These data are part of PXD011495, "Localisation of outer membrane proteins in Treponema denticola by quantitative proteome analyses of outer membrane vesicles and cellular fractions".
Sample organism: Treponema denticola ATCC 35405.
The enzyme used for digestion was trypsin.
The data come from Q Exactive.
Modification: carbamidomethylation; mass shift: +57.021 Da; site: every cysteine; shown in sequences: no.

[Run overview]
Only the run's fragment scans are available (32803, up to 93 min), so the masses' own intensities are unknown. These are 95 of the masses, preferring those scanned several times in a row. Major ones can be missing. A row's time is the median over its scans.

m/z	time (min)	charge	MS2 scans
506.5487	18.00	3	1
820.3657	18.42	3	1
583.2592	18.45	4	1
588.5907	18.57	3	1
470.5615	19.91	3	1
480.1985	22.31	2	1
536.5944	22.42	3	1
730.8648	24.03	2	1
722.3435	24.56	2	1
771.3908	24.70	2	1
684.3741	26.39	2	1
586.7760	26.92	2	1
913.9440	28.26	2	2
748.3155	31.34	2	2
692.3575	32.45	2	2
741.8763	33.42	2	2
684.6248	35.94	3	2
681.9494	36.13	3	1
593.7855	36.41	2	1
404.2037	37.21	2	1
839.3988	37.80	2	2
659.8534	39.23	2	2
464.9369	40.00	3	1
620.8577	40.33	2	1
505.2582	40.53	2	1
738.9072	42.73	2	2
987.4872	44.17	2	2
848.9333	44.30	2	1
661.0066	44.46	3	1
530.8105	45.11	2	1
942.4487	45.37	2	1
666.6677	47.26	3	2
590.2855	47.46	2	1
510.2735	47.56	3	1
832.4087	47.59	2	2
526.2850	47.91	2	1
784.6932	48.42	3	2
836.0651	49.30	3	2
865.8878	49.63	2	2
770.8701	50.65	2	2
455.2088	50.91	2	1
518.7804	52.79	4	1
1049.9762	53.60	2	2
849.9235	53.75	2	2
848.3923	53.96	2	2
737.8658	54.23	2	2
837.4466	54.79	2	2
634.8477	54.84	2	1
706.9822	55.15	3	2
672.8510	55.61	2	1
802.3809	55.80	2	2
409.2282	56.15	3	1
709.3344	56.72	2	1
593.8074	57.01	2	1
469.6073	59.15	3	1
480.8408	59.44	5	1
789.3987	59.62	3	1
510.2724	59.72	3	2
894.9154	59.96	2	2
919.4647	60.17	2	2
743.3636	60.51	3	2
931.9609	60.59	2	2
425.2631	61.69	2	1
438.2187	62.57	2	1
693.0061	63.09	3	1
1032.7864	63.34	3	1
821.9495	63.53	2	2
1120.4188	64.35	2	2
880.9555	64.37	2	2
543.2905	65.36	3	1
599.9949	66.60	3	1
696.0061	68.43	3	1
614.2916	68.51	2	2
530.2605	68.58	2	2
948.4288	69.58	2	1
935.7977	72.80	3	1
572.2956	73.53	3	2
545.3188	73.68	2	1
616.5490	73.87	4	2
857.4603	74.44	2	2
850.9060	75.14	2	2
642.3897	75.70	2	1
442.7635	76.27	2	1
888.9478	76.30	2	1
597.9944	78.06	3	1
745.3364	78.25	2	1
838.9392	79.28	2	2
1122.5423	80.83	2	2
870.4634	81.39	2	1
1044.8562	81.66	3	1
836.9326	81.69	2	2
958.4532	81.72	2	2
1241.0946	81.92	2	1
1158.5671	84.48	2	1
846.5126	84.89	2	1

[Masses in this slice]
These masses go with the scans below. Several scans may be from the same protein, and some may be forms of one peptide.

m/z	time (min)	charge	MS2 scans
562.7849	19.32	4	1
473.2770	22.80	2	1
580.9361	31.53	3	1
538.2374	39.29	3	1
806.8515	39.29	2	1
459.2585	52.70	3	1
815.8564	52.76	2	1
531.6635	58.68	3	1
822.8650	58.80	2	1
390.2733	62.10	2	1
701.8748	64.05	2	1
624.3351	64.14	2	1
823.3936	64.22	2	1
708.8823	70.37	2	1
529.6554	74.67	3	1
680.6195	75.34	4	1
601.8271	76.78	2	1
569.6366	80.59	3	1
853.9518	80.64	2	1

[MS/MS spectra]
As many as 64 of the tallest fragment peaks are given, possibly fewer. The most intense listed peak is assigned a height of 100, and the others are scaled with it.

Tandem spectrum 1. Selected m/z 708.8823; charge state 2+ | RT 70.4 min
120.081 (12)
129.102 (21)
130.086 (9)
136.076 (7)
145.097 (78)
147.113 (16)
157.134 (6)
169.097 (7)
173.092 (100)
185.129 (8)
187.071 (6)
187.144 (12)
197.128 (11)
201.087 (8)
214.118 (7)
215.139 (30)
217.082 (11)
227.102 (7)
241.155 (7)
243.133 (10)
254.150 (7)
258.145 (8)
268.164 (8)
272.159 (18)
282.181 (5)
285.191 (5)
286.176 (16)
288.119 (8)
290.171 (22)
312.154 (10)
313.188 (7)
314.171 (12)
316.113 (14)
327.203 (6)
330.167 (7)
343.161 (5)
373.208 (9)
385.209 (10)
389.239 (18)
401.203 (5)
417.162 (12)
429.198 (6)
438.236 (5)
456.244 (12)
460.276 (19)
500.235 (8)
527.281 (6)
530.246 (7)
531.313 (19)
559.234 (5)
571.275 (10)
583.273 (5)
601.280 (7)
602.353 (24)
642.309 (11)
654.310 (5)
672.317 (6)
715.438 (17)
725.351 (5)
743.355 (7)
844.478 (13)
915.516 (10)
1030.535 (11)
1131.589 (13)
Explained peaks: 147.113 (y1+ +K) | 290.171 (y2+ +E[Methyl]) | 389.239 (y3+ +V) | 460.276 (y4+ +A) | 531.313 (y5+ +A) | 602.353 (y6+ +A) | 715.438 (y7+ +I) | 844.478 (y8+ +E) | 915.516 (y9+ +A) | 1030.535 (y10+ +D) | 1131.589 (y11+ +T) | 173.092 (b2+ +TA) | 286.176 (b3+ +L) | 129.102 (y1-H2O+) | 130.086 (y1-NH3+) | 272.159 (y2-H2O+) | 268.164 (b3-H2O+) | 145.097 (a2+) | 157.134 (int AL-CO) | 185.129 (int AL) | 187.071 (int DA) | 187.144 (int LT-CO) | 197.128 (int LT-H2O) | 201.087 (int AE) | 214.118 (int AAA) | 215.139 (int LT) | 217.082 (int TD) | 243.133 (int EI) | 288.119 (int TDA) | 312.154 (int LTD-H2O) | 313.188 (int AAAV) | 314.171 (int AEI) | 316.113 (int DAE) | 327.203 (int IAAA) | 330.167 (int LTD) | 385.209 (int AEIA) | 401.203 (int ALTD) | 417.162 (int TDAE) | 429.198 (int DAEI)
Sequence: TALTDAEIAAAVE[Methyl]K
Estimated probability: 90%
Protein: Outer membrane hemin-binding protein A (TDE_2056, Q73L10)

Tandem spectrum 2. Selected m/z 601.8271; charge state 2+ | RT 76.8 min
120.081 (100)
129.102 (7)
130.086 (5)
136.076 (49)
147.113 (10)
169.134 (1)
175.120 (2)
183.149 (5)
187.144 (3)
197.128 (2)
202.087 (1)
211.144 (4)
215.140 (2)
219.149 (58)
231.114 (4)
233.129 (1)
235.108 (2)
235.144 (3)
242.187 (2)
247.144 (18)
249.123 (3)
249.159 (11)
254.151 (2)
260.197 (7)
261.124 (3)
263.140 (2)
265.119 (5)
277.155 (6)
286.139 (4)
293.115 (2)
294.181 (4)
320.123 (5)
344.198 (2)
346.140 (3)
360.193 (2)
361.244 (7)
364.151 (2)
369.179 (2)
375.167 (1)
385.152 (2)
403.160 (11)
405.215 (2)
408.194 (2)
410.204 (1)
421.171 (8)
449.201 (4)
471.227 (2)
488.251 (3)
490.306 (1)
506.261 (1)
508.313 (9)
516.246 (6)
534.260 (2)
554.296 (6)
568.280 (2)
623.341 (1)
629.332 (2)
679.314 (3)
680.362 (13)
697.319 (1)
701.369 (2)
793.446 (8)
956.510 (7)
Explained peaks: 147.113 (y1+ +K) | 260.197 (y2+ +I) | 361.244 (y3+ +T) | 508.313 (y4+ +F) | 623.341 (y5+ +D) | 680.362 (y6+ +G) | 793.446 (y7+ +L) | 956.510 (y8+ +Y) | 247.144 (b2+ +FV) | 410.204 (b3+ +Y) | 129.102 (y1-H2O+) | 130.086 (y1-NH3+) | 242.187 (y2-H2O+) | 490.306 (y4-H2O+) | 219.149 (a2+) | 187.144 (int TI-CO) | 197.128 (int TI-H2O) | 215.140 (int TI) | 231.114 (int FT-H2O) | 235.144 (int VY-CO) | 249.123 (int FT) | 249.159 (int YL-CO) | 263.140 (int VY) | 277.155 (int YL) | 286.139 (int LGD) | 320.123 (int GDF) | 346.140 (int DFT-H2O) | 364.151 (int DFT) | 421.171 (int GDFT) | 449.201 (int YLGD) | 120.081 (immonium F) | 136.076 (immonium Y)
Sequence: FVYLGDFTIK
Estimated probability: 99%
Protein: Lipoprotein (TDE_0325, Q73QW8)

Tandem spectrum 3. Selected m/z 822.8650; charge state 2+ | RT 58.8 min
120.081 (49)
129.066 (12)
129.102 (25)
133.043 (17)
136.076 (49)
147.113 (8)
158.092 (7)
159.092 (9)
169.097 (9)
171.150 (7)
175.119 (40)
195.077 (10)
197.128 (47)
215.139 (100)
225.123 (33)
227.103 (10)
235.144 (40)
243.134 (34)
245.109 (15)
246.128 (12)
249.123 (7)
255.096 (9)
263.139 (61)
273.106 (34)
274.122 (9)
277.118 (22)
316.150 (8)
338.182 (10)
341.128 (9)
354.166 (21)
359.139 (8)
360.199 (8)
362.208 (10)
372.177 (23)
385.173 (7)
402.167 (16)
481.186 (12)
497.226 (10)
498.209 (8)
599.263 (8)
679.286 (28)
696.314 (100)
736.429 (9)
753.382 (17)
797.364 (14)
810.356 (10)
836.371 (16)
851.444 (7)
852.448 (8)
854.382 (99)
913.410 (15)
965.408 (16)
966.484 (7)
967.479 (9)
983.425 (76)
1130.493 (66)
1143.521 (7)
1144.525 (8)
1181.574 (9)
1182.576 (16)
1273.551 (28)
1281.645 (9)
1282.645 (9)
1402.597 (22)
Explained peaks: 175.119 (y1+ +R) | 338.182 (y2+ +Y) | 498.209 (y3+ +C) | 599.263 (y4+ +T) | 696.314 (y5+ +P) | 797.364 (y6+ +T) | 854.382 (y7+ +G) | 983.425 (y8+ +E) | 1130.493 (y9+ +F) | 1273.551 (y10+ +E[Methyl]) | 1402.597 (y11+ +E) | 243.134 (b2+ +EI) | 372.177 (b3+ +E) | 158.092 (y1-NH3+) | 481.186 (y3-NH3+) | 679.286 (y5-NH3+) | 836.371 (y7-H2O+) | 965.408 (y8-H2O+) | 225.123 (b2-H2O+) | 354.166 (b3-H2O+) | 497.226 (b4-H2O+) | 215.139 (a2+) | 249.123 (int FE-CO) | 255.096 (int EE[Methyl]-H2O) | 273.106 (int EE[Methyl]) | 277.118 (int FE) | 341.128 (int PTC-H2O) | 359.139 (int PTC) | 385.173 (int EGTP) | 120.081 (immonium F) | 133.043 (immonium C(cam)) | 136.076 (immonium Y)
Sequence: EIEE[Methyl]FEGTPTCYR
Estimated probability: 90%
Protein: Outer membrane hemin-binding protein A (TDE_2056, Q73L10)

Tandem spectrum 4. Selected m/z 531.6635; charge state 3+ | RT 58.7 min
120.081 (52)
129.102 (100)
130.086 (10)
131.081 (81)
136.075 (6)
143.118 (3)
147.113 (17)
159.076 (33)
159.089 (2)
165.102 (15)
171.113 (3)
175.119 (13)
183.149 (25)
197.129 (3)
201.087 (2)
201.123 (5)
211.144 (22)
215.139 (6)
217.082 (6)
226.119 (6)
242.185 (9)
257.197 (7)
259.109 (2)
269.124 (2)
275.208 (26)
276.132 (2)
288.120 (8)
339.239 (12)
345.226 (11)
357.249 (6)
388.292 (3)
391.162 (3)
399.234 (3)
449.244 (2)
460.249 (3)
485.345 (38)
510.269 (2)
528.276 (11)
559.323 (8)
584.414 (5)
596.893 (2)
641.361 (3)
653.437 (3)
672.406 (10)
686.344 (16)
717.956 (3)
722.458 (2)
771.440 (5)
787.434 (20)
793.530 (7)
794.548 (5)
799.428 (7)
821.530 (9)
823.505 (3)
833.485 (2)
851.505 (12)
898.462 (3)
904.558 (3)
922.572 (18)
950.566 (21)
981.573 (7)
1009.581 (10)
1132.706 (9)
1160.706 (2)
Explained peaks: 147.113 (y1+ +K) | 275.208 (y2+ +K) | 388.292 (y3+ +L) | 485.345 (y4+ +P) | 584.414 (y5+ +V) | 794.548 (y7+ +PL) | 596.893 (y10++ +ERI) | 653.437 (y11++ +L) | 717.956 (y12++ +E) | 159.076 (b2+ +SA) | 288.120 (b3+ +E) | 686.344 (b6+ +LER) | 799.428 (b7+ +I) | 129.102 (y1-H2O+) | 130.086 (y1-NH3+) | 257.197 (y2-H2O+) | 131.081 (a2+) | 771.440 (a7+) | 339.239 (int PLK) | 399.234 (int LER) | 528.276 (int ELER)
Sequence: SAELERIPLVPLKK
Estimated probability: 99%
Protein: Lipoprotein (TDE_0325, Q73QW8)

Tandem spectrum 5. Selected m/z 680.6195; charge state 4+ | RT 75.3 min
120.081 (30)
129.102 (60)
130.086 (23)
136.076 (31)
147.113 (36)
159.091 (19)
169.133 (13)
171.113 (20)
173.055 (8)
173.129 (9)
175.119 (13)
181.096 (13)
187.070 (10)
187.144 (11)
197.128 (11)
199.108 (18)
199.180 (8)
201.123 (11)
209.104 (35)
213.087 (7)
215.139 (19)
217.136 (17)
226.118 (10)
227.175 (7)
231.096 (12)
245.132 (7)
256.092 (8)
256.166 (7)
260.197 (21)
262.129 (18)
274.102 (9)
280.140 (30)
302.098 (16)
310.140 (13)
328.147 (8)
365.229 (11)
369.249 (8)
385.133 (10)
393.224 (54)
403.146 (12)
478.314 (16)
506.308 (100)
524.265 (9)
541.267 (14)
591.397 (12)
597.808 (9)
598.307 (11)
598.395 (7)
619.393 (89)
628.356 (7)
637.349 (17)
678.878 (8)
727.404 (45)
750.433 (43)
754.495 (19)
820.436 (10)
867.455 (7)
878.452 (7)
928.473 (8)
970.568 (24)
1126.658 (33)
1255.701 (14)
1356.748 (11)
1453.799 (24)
Explained peaks: -
Sequence: no peptide assigned

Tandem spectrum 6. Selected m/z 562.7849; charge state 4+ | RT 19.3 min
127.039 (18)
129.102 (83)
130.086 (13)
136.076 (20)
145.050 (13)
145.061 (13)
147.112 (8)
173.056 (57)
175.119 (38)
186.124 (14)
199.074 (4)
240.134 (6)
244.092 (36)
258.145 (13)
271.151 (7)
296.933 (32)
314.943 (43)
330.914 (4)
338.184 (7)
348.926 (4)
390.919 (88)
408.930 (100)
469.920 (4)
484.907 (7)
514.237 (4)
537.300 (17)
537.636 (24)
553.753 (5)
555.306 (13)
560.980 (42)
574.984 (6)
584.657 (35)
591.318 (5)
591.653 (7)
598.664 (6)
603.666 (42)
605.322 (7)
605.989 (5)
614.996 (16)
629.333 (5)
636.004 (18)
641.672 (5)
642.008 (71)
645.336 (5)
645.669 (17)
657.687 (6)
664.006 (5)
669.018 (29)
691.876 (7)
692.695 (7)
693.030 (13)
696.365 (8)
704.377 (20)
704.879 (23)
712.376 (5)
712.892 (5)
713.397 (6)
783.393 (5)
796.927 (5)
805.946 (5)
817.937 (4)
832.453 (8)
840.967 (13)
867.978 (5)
Explained peaks: -
Sequence: unidentified

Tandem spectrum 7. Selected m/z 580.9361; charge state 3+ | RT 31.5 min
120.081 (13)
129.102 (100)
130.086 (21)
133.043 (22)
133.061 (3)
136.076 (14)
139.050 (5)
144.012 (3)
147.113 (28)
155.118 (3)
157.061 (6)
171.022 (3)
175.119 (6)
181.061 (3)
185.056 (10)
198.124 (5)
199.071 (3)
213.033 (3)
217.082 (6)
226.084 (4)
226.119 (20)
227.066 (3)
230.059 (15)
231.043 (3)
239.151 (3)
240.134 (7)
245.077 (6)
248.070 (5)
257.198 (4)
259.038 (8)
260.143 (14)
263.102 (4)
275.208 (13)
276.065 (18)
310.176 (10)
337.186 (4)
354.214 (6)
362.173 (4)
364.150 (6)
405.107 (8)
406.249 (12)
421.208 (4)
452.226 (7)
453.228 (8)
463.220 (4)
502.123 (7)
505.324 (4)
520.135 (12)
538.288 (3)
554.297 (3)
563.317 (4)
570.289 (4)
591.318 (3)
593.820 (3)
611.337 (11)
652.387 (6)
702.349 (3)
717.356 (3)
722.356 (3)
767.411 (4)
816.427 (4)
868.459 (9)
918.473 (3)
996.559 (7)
Explained peaks: 147.113 (y1+ +K) | 275.208 (y2+ +K) | 406.249 (y3+ +M) | 652.387 (y5+ +FV) | 767.411 (y6+ +D) | 868.459 (y7+ +T) | 996.559 (y8+ +K) | 611.337 (y10++ +PQ) | 276.065 (b2+ +CD) | 405.107 (b3+ +E) | 520.135 (b4+ +D) | 129.102 (y1-H2O+) | 130.086 (y1-NH3+) | 257.198 (y2-H2O+) | 554.297 (y9-NH3++) | 502.123 (b4-H2O+) | 133.043 (a1+) | 248.070 (a2+) | 354.214 (int PQK) | 362.173 (int DFV) | 364.150 (int TDF) | 463.220 (int TDFV) | 570.289 (int PQKTD) | 717.356 (int PQKTDF) | 120.081 (immonium F)
Sequence: CDEDPQKTDFVMKK
Estimated probability: 99%
Protein: Lipoprotein (TDE_0325, Q73QW8)

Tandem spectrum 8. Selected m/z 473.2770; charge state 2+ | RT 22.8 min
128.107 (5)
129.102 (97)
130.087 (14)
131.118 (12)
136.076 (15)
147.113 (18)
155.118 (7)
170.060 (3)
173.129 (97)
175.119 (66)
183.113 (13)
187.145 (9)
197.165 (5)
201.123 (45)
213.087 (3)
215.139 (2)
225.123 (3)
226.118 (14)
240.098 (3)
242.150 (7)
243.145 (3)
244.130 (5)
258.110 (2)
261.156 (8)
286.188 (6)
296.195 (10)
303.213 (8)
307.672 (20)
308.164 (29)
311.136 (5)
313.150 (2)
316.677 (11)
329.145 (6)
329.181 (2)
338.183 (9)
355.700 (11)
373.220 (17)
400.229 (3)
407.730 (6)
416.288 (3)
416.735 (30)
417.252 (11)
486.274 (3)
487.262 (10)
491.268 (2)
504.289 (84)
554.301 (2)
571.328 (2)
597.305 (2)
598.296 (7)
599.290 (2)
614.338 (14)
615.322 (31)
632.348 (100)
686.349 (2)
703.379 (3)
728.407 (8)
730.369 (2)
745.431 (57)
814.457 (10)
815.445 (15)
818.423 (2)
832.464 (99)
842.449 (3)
Explained peaks: 175.119 (y1+ +R) | 303.213 (y2+ +K) | 417.252 (y3+ +N) | 504.289 (y4+ +S) | 632.348 (y5+ +Q) | 316.677 (y5++) | 745.431 (y6+ +L) | 373.220 (y6++) | 832.464 (y7+ +S) | 416.735 (y7++) | 201.123 (b2+ +IS) | 286.188 (y2-NH3+) | 400.229 (y3-NH3+) | 486.274 (y4-H2O+) | 487.262 (y4-NH3+) | 614.338 (y5-H2O+) | 615.322 (y5-NH3+) | 307.672 (y5-H2O++) | 308.164 (y5-NH3++) | 728.407 (y6-NH3+) | 814.457 (y7-H2O+) | 407.730 (y7-H2O++) | 183.113 (b2-H2O+) | 296.195 (b3-H2O+) | 173.129 (a2+) | 242.150 (int LQ) | 243.145 (int NK) | 329.181 (int SLQ)
Sequence: ISLQSNKR
Estimated probability: 99%
Protein: Lipoprotein (TDE_0325, Q73QW8)

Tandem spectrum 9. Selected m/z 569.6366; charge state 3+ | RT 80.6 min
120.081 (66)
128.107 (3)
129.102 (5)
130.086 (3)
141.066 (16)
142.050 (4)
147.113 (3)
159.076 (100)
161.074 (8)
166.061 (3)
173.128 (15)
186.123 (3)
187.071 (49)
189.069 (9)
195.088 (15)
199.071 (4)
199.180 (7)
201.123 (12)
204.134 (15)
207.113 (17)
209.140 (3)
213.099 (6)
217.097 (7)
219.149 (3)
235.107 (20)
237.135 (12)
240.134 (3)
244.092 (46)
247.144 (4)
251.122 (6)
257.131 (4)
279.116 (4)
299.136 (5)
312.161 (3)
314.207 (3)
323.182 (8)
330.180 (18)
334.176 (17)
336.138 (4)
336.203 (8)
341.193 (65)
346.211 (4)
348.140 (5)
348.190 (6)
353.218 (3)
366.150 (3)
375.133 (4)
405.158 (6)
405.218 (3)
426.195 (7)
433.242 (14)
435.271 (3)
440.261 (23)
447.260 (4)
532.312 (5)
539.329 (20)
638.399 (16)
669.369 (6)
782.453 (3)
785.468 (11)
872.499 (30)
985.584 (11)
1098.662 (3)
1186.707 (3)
Explained peaks: 147.113 (y1+ +K) | 204.134 (y2+ +G) | 341.193 (y3+ +H) | 440.261 (y4+ +V) | 539.329 (y5+ +V) | 638.399 (y6+ +V) | 785.468 (y7+ +F) | 872.499 (y8+ +S) | 985.584 (y9+ +I) | 1098.662 (y10+ +L) | 187.071 (b2+ +DA) | 244.092 (b3+ +G) | 375.133 (b4+ +M) | 129.102 (y1-H2O+) | 130.086 (y1-NH3+) | 186.123 (y2-H2O+) | 323.182 (y3-H2O+) | 159.076 (a2+) | 161.074 (int GM-CO) | 173.128 (int SL-CO) | 189.069 (int GM) | 195.088 (int HG) | 201.123 (int SL) | 207.113 (int FS-CO) | 209.140 (int VH-CO) | 217.097 (int FS-H2O) | 219.149 (int FV-CO) | 235.107 (int FS) | 237.135 (int VH) | 247.144 (int FV) | 251.122 (int MF-CO) | 279.116 (int MF) | 314.207 (int SLI) | 330.180 (int FSL-H2O) | 334.176 (int SFV) | 336.138 (int GMF) | 336.203 (int VVH) | 346.211 (int FVV) | 348.140 (int MFS-H2O) | 348.190 (int FSL) | 366.150 (int MFS) | 433.242 (int SFVV) | 435.271 (int VVVH) | 447.260 (int ISFV) | 120.081 (immonium F)
Sequence: DAGMFSLISFVVVHGK
Estimated probability: 99%
Protein: Outer membrane hemin-binding protein A (TDE_2056, Q73L10)

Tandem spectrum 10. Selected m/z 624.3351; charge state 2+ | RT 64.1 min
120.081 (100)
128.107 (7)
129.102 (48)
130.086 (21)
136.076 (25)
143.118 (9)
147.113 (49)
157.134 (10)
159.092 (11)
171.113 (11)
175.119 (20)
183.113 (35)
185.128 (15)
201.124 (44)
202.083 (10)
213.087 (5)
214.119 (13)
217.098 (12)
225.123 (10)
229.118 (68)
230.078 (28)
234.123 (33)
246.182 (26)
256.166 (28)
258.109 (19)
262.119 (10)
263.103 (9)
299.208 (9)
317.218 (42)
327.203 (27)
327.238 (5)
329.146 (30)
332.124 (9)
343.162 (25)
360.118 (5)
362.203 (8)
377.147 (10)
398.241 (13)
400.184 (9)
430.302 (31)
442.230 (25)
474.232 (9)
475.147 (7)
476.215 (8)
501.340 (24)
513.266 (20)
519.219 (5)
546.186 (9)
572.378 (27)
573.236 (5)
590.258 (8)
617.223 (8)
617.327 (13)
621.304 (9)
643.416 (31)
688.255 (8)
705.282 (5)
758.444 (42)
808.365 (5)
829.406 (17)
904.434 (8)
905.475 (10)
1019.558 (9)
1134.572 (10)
Explained peaks: 147.113 (y1+ +K) | 246.182 (y2+ +V) | 317.218 (y3+ +A) | 430.302 (y4+ +L) | 501.340 (y5+ +A) | 572.378 (y6+ +A) | 643.416 (y7+ +A) | 758.444 (y8+ +D) | 1019.558 (y10+ +NF) | 1134.572 (y11+ +D) | 229.118 (b2+ +ID) | 343.162 (b3+ +N) | 129.102 (y1-H2O+) | 130.086 (y1-NH3+) | 299.208 (y3-H2O+) | 201.124 (a2+) | 143.118 (int AV-CO) | 157.134 (int AL-CO) | 171.113 (int AV) | 185.128 (int AL) | 202.083 (int DN-CO) | 214.119 (int AAA) | 230.078 (int DN) | 234.123 (int NF-CO) | 256.166 (int AAL) | 258.109 (int DAA) | 262.119 (int NF) | 263.103 (int FD) | 327.203 (int AAAL) | 329.146 (int DAAA) | 377.147 (int DNF) | 120.081 (immonium F)
Sequence: IDNFDAAALAVK
Estimated probability: 99%
Protein: Lipoprotein (TDE_0325, Q73QW8)

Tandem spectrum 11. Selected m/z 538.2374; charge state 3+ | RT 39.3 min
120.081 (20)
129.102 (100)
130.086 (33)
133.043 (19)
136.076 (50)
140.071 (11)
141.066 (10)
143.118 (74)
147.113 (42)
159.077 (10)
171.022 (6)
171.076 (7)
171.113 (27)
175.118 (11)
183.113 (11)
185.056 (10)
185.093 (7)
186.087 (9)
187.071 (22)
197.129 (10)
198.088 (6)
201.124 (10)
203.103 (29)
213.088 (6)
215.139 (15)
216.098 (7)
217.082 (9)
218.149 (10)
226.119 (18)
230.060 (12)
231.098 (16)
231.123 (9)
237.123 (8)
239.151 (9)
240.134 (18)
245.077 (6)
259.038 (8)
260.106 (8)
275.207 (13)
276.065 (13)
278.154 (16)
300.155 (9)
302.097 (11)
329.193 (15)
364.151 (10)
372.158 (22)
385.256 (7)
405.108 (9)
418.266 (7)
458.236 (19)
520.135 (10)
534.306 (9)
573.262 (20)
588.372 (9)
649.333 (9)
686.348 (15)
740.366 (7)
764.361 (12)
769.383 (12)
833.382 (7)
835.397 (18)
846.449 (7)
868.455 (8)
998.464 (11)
Against scan 7, the neutral mass is about 128.10 Da lighter. The peaks in common include that scan's b2+, b3+, b4+ and y1+. Moved by the same mass: that scan's y3+ to 278.154 (y2+ here), y7+ to 740.366 (y6+ here), y8+ to 868.455 (y7+ here).
Explained peaks: 147.113 (y1+ +K) | 278.154 (y2+ +M) | 740.366 (y6+) | 868.455 (y7+ +K) | 276.065 (b2+ +CD) | 405.108 (b3+ +E) | 520.135 (b4+ +D) | 129.102 (y1-H2O+) | 130.086 (y1-NH3+) | 133.043 (a1+) | 120.081 (immonium F)
Sequence: CDEDPQKTDFVMK
Estimated probability: 99%
Protein: Lipoprotein (TDE_0325, Q73QW8)
Likely also present: LGEVNTYADDMQKK (3+, m/z 537.93): 171.113 (b2+) | 275.207 (y2+) | 300.155 (b3+) | 534.306 (y4+) | 649.333 (y5+) | 764.361 (y6+) | 835.397 (y7+) | 998.464 (y8+)

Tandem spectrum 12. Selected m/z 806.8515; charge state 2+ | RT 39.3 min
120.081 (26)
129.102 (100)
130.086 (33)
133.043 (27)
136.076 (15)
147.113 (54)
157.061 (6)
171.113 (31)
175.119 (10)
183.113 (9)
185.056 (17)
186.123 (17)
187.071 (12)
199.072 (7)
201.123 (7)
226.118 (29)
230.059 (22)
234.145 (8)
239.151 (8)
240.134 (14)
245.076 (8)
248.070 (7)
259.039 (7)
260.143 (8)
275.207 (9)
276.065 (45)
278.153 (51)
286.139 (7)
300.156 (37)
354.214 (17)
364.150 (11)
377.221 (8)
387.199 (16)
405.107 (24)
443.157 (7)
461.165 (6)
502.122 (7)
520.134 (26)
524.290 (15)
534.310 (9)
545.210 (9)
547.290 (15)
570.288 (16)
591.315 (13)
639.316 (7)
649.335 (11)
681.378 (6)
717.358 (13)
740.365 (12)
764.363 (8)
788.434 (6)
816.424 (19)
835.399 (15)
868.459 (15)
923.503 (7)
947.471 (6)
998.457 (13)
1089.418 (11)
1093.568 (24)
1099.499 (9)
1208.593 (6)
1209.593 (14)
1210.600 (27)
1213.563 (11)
Same neutral mass as scan 11, in a different charge state and at about the same time. Shared peaks include that scan's b2+, b3+, b4+, y1+, y2+, y6+ and y7+.
Explained peaks: 147.113 (y1+ +K) | 278.153 (y2+ +M) | 377.221 (y3+ +V) | 524.290 (y4+ +F) | 639.316 (y5+ +D) | 740.365 (y6+ +T) | 868.459 (y7+ +K) | 1093.568 (y9+ +PQ) | 547.290 (y9++) | 1208.593 (y10+ +D) | 276.065 (b2+ +CD) | 405.107 (b3+ +E) | 520.134 (b4+ +D) | 1089.418 (b9+) | 545.210 (b9++) | 129.102 (y1-H2O+) | 130.086 (y1-NH3+) | 260.143 (y2-H2O+) | 502.122 (b4-H2O+) | 133.043 (a1+) | 248.070 (a2+) | 354.214 (int PQK) | 364.150 (int TDF) | 570.288 (int PQKTD) | 717.358 (int PQKTDF) | 120.081 (immonium F)
Sequence: CDEDPQKTDFVMK
Estimated probability: 99%
Protein: Lipoprotein (TDE_0325, Q73QW8)

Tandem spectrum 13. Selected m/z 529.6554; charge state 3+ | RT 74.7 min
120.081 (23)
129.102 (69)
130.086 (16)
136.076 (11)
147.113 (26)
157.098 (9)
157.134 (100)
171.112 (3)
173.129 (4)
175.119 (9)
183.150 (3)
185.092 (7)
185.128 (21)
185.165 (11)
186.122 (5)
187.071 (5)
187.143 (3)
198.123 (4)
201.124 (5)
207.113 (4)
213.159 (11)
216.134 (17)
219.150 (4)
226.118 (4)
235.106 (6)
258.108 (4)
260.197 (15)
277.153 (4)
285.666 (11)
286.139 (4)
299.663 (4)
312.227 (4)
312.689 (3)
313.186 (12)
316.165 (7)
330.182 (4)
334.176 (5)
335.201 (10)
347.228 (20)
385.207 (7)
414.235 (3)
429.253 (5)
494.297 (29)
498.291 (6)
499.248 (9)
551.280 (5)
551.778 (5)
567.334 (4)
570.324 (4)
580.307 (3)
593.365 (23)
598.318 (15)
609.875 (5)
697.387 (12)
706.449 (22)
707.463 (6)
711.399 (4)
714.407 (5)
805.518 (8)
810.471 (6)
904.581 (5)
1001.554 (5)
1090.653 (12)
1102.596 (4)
Explained peaks: 147.113 (y1+ +K) | 260.197 (y2+ +L) | 347.228 (y3+ +S) | 494.297 (y4+ +F) | 593.365 (y5+ +V) | 706.449 (y6+ +L) | 805.518 (y7+ +V) | 904.581 (y8+ +V) | 1090.653 (y10+ +GE) | 609.875 (y11++ +K) | 185.128 (b2+ +AL) | 129.102 (y1-H2O+) | 130.086 (y1-NH3+) | 157.134 (a2+) | 157.098 (int PS-CO) | 173.129 (int SL-CO) | 185.092 (int PS) | 185.165 (int VL-CO) | 186.122 (int KG) | 187.071 (int GE) | 198.123 (int SK-H2O) | 201.124 (int SL) | 207.113 (int FS-CO) | 213.159 (int VL) | 216.134 (int SK) | 235.106 (int FS) | 286.139 (int GEV) | 312.227 (int VVL) | 313.186 (int PSK) | 316.165 (int VFS-H2O) | 334.176 (int VFS) | 385.207 (int GEVV) | 414.235 (int KGEV) | 499.248 (int PSKGE) | 598.318 (int PSKGEV) | 120.081 (immonium F)
Sequence: ALPSKGEVVLVFSLK
Estimated probability: 99%
Protein: Lipoprotein (TDE_0325, Q73QW8)

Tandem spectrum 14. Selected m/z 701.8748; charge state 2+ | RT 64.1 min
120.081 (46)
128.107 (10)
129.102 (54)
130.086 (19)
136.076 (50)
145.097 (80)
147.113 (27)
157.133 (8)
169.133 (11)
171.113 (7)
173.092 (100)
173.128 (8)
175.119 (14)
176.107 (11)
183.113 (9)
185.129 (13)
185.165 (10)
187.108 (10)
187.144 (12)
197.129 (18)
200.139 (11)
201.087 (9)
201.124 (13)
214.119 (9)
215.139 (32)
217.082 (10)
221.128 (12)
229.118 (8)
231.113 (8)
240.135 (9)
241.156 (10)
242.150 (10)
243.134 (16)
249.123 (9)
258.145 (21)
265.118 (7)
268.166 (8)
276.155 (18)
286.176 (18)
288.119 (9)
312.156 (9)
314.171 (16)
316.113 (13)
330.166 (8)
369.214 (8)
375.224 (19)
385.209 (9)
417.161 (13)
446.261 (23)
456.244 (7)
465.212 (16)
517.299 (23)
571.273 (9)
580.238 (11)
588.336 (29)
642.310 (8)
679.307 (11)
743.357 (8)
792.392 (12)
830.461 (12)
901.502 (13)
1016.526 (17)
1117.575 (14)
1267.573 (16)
Relative to scan 1, the neutral mass is about 14.01 Da lighter. Recurring here: that scan's b2+, b3+ and y1+. Moved by the same mass: that scan's y2+ to 276.155, y3+ to 375.224, y4+ to 446.261, y5+ to 517.299, y6+ to 588.336.
Explained peaks: 147.113 (y1+ +K) | 276.155 (y2+ +E) | 375.224 (y3+ +V) | 446.261 (y4+ +A) | 517.299 (y5+ +A) | 588.336 (y6+ +A) | 830.461 (y8+ +EI) | 901.502 (y9+ +A) | 1016.526 (y10+ +D) | 1117.575 (y11+ +T) | 173.092 (b2+ +TA) | 286.176 (b3+ +L) | 129.102 (y1-H2O+) | 130.086 (y1-NH3+) | 258.145 (y2-H2O+) | 268.166 (b3-H2O+) | 369.214 (b4-H2O+) | 145.097 (a2+) | 157.133 (int AL-CO) | 171.113 (int AV) | 185.129 (int AL) | 187.144 (int LT-CO) | 197.129 (int LT-H2O) | 201.087 (int AE) | 201.124 (int VE-CO) | 214.119 (int AAA) | 215.139 (int LT) | 217.082 (int TD) | 229.118 (int VE) | 242.150 (int AAV) | 243.134 (int EI) | 288.119 (int TDA) | 312.156 (int LTD-H2O) | 314.171 (int AEI) | 316.113 (int DAE) | 330.166 (int LTD) | 385.209 (int AEIA) | 417.161 (int TDAE)
Sequence: TALTDAEIAAAVEK
Estimated probability: 99%
Protein: Outer membrane hemin-binding protein A (TDE_2056, Q73L10)

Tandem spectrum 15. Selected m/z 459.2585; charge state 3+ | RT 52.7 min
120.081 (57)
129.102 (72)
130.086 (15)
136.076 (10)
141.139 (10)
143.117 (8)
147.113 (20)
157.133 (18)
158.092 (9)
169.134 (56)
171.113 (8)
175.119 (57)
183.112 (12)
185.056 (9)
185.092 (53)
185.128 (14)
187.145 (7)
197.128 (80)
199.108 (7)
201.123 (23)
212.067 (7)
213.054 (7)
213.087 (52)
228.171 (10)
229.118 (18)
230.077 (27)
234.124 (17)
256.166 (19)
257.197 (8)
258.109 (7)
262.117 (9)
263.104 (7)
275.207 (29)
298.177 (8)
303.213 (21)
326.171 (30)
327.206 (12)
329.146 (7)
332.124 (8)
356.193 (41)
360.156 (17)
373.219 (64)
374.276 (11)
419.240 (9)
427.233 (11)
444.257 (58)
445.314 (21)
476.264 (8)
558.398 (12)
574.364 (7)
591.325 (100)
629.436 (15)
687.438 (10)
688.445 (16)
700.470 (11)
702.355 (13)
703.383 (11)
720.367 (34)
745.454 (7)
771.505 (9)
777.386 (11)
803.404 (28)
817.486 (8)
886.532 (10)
Compared with scan 10, the neutral mass is about 128.10 Da heavier. The peaks in common include that scan's b2+ and y1+. Moved by the same mass: that scan's y2+ to 374.276 (y3+ here), y3+ to 445.314 (y4+ here), y4+ to 558.398 (y5+ here), y5+ to 629.436 (y6+ here), y6+ to 700.470 (y7+ here).
Explained peaks: 147.113 (y1+ +K) | 275.207 (y2+ +K) | 374.276 (y3+ +V) | 445.314 (y4+ +A) | 558.398 (y5+ +L) | 629.436 (y6+ +A) | 700.470 (y7+ +A) | 771.505 (y8+ +A) | 886.532 (y9+ +D) | 229.118 (b2+ +ID) | 129.102 (y1-H2O+) | 130.086 (y1-NH3+) | 257.197 (y2-H2O+) | 201.123 (a2+) | 120.081 (immonium F)
Sequence: IDNFDAAALAVKK
Estimated probability: 99%
Protein: Lipoprotein (TDE_0325, Q73QW8)

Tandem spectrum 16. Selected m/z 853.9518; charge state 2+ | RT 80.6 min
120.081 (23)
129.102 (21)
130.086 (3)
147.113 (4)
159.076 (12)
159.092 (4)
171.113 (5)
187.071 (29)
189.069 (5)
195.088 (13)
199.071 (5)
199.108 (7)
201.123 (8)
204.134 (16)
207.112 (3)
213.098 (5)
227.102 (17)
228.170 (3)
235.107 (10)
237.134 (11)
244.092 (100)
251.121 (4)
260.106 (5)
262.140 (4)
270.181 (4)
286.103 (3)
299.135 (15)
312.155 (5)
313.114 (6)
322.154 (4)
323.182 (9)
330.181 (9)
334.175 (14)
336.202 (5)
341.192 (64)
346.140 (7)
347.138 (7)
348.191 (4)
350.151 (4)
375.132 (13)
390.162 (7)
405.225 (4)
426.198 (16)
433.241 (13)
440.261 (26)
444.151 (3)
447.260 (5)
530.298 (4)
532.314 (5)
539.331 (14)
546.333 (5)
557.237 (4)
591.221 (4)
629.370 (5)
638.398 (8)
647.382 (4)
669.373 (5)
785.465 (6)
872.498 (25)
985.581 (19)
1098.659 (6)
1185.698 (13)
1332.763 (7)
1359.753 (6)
The same neutral mass as scan 9, in a different charge state and at about the same time. Shared peaks include scan 9's y3+, y4+, y5+, y6+, y7+, y8+, y9+ and y10+.
Explained peaks: 147.113 (y1+ +K) | 204.134 (y2+ +G) | 341.192 (y3+ +H) | 440.261 (y4+ +V) | 539.331 (y5+ +V) | 638.398 (y6+ +V) | 785.465 (y7+ +F) | 872.498 (y8+ +S) | 985.581 (y9+ +I) | 1098.659 (y10+ +L) | 1185.698 (y11+ +S) | 1332.763 (y12+ +F) | 187.071 (b2+ +DA) | 244.092 (b3+ +G) | 375.132 (b4+ +M) | 129.102 (y1-H2O+) | 130.086 (y1-NH3+) | 323.182 (y3-H2O+) | 591.221 (b6-H2O+) | 159.076 (a2+) | 347.138 (a4+) | 189.069 (int GM) | 195.088 (int HG) | 201.123 (int SL) | 207.112 (int FS-CO) | 235.107 (int FS) | 237.134 (int VH) | 260.106 (int AGM) | 330.181 (int FSL-H2O) | 334.175 (int SFV) | 336.202 (int VVH) | 348.191 (int FSL) | 433.241 (int SFVV) | 447.260 (int ISFV) | 120.081 (immonium F)
Sequence: DAGMFSLISFVVVHGK
Estimated probability: 99%
Protein: Outer membrane hemin-binding protein A (TDE_2056, Q73L10)

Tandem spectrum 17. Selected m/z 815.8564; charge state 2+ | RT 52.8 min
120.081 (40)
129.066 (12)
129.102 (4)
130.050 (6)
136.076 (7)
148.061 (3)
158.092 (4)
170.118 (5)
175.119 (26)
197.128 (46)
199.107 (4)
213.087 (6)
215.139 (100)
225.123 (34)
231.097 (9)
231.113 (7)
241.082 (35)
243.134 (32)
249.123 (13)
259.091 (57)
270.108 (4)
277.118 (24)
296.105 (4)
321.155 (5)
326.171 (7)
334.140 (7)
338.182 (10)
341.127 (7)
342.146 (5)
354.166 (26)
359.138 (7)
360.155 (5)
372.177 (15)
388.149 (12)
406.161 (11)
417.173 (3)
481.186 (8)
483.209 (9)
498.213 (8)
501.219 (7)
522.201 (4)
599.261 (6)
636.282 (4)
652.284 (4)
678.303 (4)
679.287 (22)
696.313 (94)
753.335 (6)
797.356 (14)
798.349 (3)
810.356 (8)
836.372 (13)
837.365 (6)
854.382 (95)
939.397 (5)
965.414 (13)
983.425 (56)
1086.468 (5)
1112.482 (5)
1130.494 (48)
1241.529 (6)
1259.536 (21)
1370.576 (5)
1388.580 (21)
Compared with scan 3, the neutral mass is about 14.02 Da lighter. Shared peaks include scan 3's y2+, y3+, y4+, y5+, y6+, y7+, y8+ and y9+. Moved by the same mass: scan 3's y10+ to 1259.536, y11+ to 1388.580.
Explained peaks: 175.119 (y1+ +R) | 338.182 (y2+ +Y) | 498.213 (y3+ +C) | 599.261 (y4+ +T) | 696.313 (y5+ +P) | 797.356 (y6+ +T) | 854.382 (y7+ +G) | 983.425 (y8+ +E) | 1130.494 (y9+ +F) | 1259.536 (y10+ +E) | 1388.580 (y11+ +E) | 243.134 (b2+ +EI) | 372.177 (b3+ +E) | 501.219 (b4+ +E) | 158.092 (y1-NH3+) | 321.155 (y2-NH3+) | 481.186 (y3-NH3+) | 678.303 (y5-H2O+) | 679.287 (y5-NH3+) | 836.372 (y7-H2O+) | 965.414 (y8-H2O+) | 1112.482 (y9-H2O+) | 1241.529 (y10-H2O+) | 1370.576 (y11-H2O+) | 225.123 (b2-H2O+) | 354.166 (b3-H2O+) | 483.209 (b4-H2O+) | 215.139 (a2+) | 199.107 (int TP) | 231.097 (int EE-CO) | 241.082 (int EE-H2O) | 249.123 (int EF-CO) | 259.091 (int EE) | 277.118 (int EF) | 334.140 (int FEG) | 341.127 (int PTC-H2O) | 359.138 (int PTC) | 388.149 (int EEF-H2O) | 406.161 (int EEF) | 522.201 (int PTCY) | 120.081 (immonium F) | 136.076 (immonium Y)
Sequence: EIEEFEGTPTCYR
Estimated probability: 99%
Protein: Outer membrane hemin-binding protein A (TDE_2056, Q73L10)

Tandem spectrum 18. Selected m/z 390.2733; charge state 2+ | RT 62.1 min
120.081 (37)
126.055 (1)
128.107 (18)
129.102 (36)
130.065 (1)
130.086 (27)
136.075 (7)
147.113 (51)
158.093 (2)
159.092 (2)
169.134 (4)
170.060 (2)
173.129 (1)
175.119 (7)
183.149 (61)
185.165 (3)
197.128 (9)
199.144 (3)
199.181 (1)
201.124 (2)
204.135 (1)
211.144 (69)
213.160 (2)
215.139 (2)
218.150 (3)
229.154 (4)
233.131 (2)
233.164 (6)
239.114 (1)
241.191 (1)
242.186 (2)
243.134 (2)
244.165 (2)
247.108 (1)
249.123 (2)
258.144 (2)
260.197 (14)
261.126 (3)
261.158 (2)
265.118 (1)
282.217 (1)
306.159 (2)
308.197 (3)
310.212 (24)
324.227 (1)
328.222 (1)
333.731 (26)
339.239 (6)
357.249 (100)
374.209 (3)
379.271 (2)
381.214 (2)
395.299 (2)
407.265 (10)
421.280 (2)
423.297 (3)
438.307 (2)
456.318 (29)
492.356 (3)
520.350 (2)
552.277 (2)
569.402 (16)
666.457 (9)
Explained peaks: 147.113 (y1+ +K) | 260.197 (y2+ +L) | 357.249 (y3+ +P) | 456.318 (y4+ +V) | 569.402 (y5+ +L) | 666.457 (y6+ +P) | 333.731 (y6++) | 211.144 (b2+ +IP) | 324.227 (b3+ +L) | 423.297 (b4+ +V) | 520.350 (b5+ +P) | 129.102 (y1-H2O+) | 130.086 (y1-NH3+) | 242.186 (y2-H2O+) | 339.239 (y3-H2O+) | 438.307 (y4-H2O+) | 183.149 (a2+) | 395.299 (a4+) | 492.356 (a5+) | 169.134 (int VP-CO) | 185.165 (int LV-CO) | 197.128 (int VP) | 213.160 (int LV) | 310.212 (int PLV) | 407.265 (int PLVP)
Sequence: IPLVPLK
Estimated probability: 99%
Protein: Lipoprotein (TDE_0325, Q73QW8)

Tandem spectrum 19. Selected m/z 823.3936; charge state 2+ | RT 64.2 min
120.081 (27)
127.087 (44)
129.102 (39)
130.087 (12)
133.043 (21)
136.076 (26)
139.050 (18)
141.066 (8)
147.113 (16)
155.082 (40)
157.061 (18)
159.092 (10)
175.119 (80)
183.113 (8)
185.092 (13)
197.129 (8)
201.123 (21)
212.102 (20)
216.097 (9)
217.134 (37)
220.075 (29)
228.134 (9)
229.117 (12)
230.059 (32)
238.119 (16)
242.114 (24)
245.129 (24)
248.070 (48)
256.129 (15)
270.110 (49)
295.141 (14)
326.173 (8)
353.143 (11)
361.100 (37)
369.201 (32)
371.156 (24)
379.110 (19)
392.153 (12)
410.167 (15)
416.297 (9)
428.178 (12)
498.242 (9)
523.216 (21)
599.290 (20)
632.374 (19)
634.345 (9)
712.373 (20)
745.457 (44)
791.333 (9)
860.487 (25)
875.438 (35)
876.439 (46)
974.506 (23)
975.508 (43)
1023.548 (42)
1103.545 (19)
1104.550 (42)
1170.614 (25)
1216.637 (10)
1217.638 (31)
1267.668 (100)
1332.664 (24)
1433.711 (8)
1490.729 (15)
Explained peaks: 175.119 (y1+ +R) | 416.297 (y3+ +IK) | 632.374 (y5+ +SE) | 745.457 (y6+ +I) | 860.487 (y7+ +D) | 1023.548 (y8+ +Y) | 1170.614 (y9+ +F) | 1267.668 (y10+ +P) | 248.070 (b2+ +CS) | 379.110 (b3+ +M) | 230.059 (b2-H2O+) | 361.100 (b3-H2O+) | 133.043 (a1+) | 220.075 (a2+) | 523.216 (int PFYD) | 120.081 (immonium F) | 136.076 (immonium Y)
Sequence: CSMPFYDISEIKR
Estimated probability: 99%
Protein: Lipoprotein (TDE_0325, Q73QW8)

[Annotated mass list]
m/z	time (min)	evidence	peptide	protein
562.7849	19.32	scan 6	unknown	-
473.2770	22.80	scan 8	ISLQSNKR	Lipoprotein (Q73QW8)
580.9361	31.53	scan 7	CDEDPQKTDFVMKK	Lipoprotein (Q73QW8)
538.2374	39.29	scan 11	CDEDPQKTDFVMK	Lipoprotein (Q73QW8)
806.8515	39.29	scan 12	CDEDPQKTDFVMK	Lipoprotein (Q73QW8)
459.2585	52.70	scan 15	IDNFDAAALAVKK	Lipoprotein (Q73QW8)
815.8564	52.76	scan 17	EIEEFEGTPTCYR	Outer membrane hemin-binding protein A (Q73L10)
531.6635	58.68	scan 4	SAELERIPLVPLKK	Lipoprotein (Q73QW8)
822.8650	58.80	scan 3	EIEE[Methyl]FEGTPTCYR	Outer membrane hemin-binding protein A (Q73L10)
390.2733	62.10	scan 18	IPLVPLK	Lipoprotein (Q73QW8)
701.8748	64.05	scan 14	TALTDAEIAAAVEK	Outer membrane hemin-binding protein A (Q73L10)
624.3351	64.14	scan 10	IDNFDAAALAVK	Lipoprotein (Q73QW8)
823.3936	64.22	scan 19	CSMPFYDISEIKR	Lipoprotein (Q73QW8)
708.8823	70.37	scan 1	TALTDAEIAAAVE[Methyl]K	Outer membrane hemin-binding protein A (Q73L10)
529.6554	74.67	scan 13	ALPSKGEVVLVFSLK	Lipoprotein (Q73QW8)
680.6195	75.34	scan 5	unknown	-
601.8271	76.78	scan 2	FVYLGDFTIK	Lipoprotein (Q73QW8)
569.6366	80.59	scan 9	DAGMFSLISFVVVHGK	Outer membrane hemin-binding protein A (Q73L10)
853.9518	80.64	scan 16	DAGMFSLISFVVVHGK	Outer membrane hemin-binding protein A (Q73L10)

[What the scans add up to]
- Scans 1, 3, 9, 14, 16 and 17: 3 peptides of Outer membrane hemin-binding protein A (TDE_2056, Q73L10). These scans cover residues 332-347 and 363-389 of its 403 residues.
- Scans 2, 4, 7, 8, 10, 11, 12, 13, 15, 18 and 19: 10 peptides of Lipoprotein (TDE_0325, Q73QW8). These scans cover residues 29-43, 91-112, 147-182 and 187-200 of its 200 residues.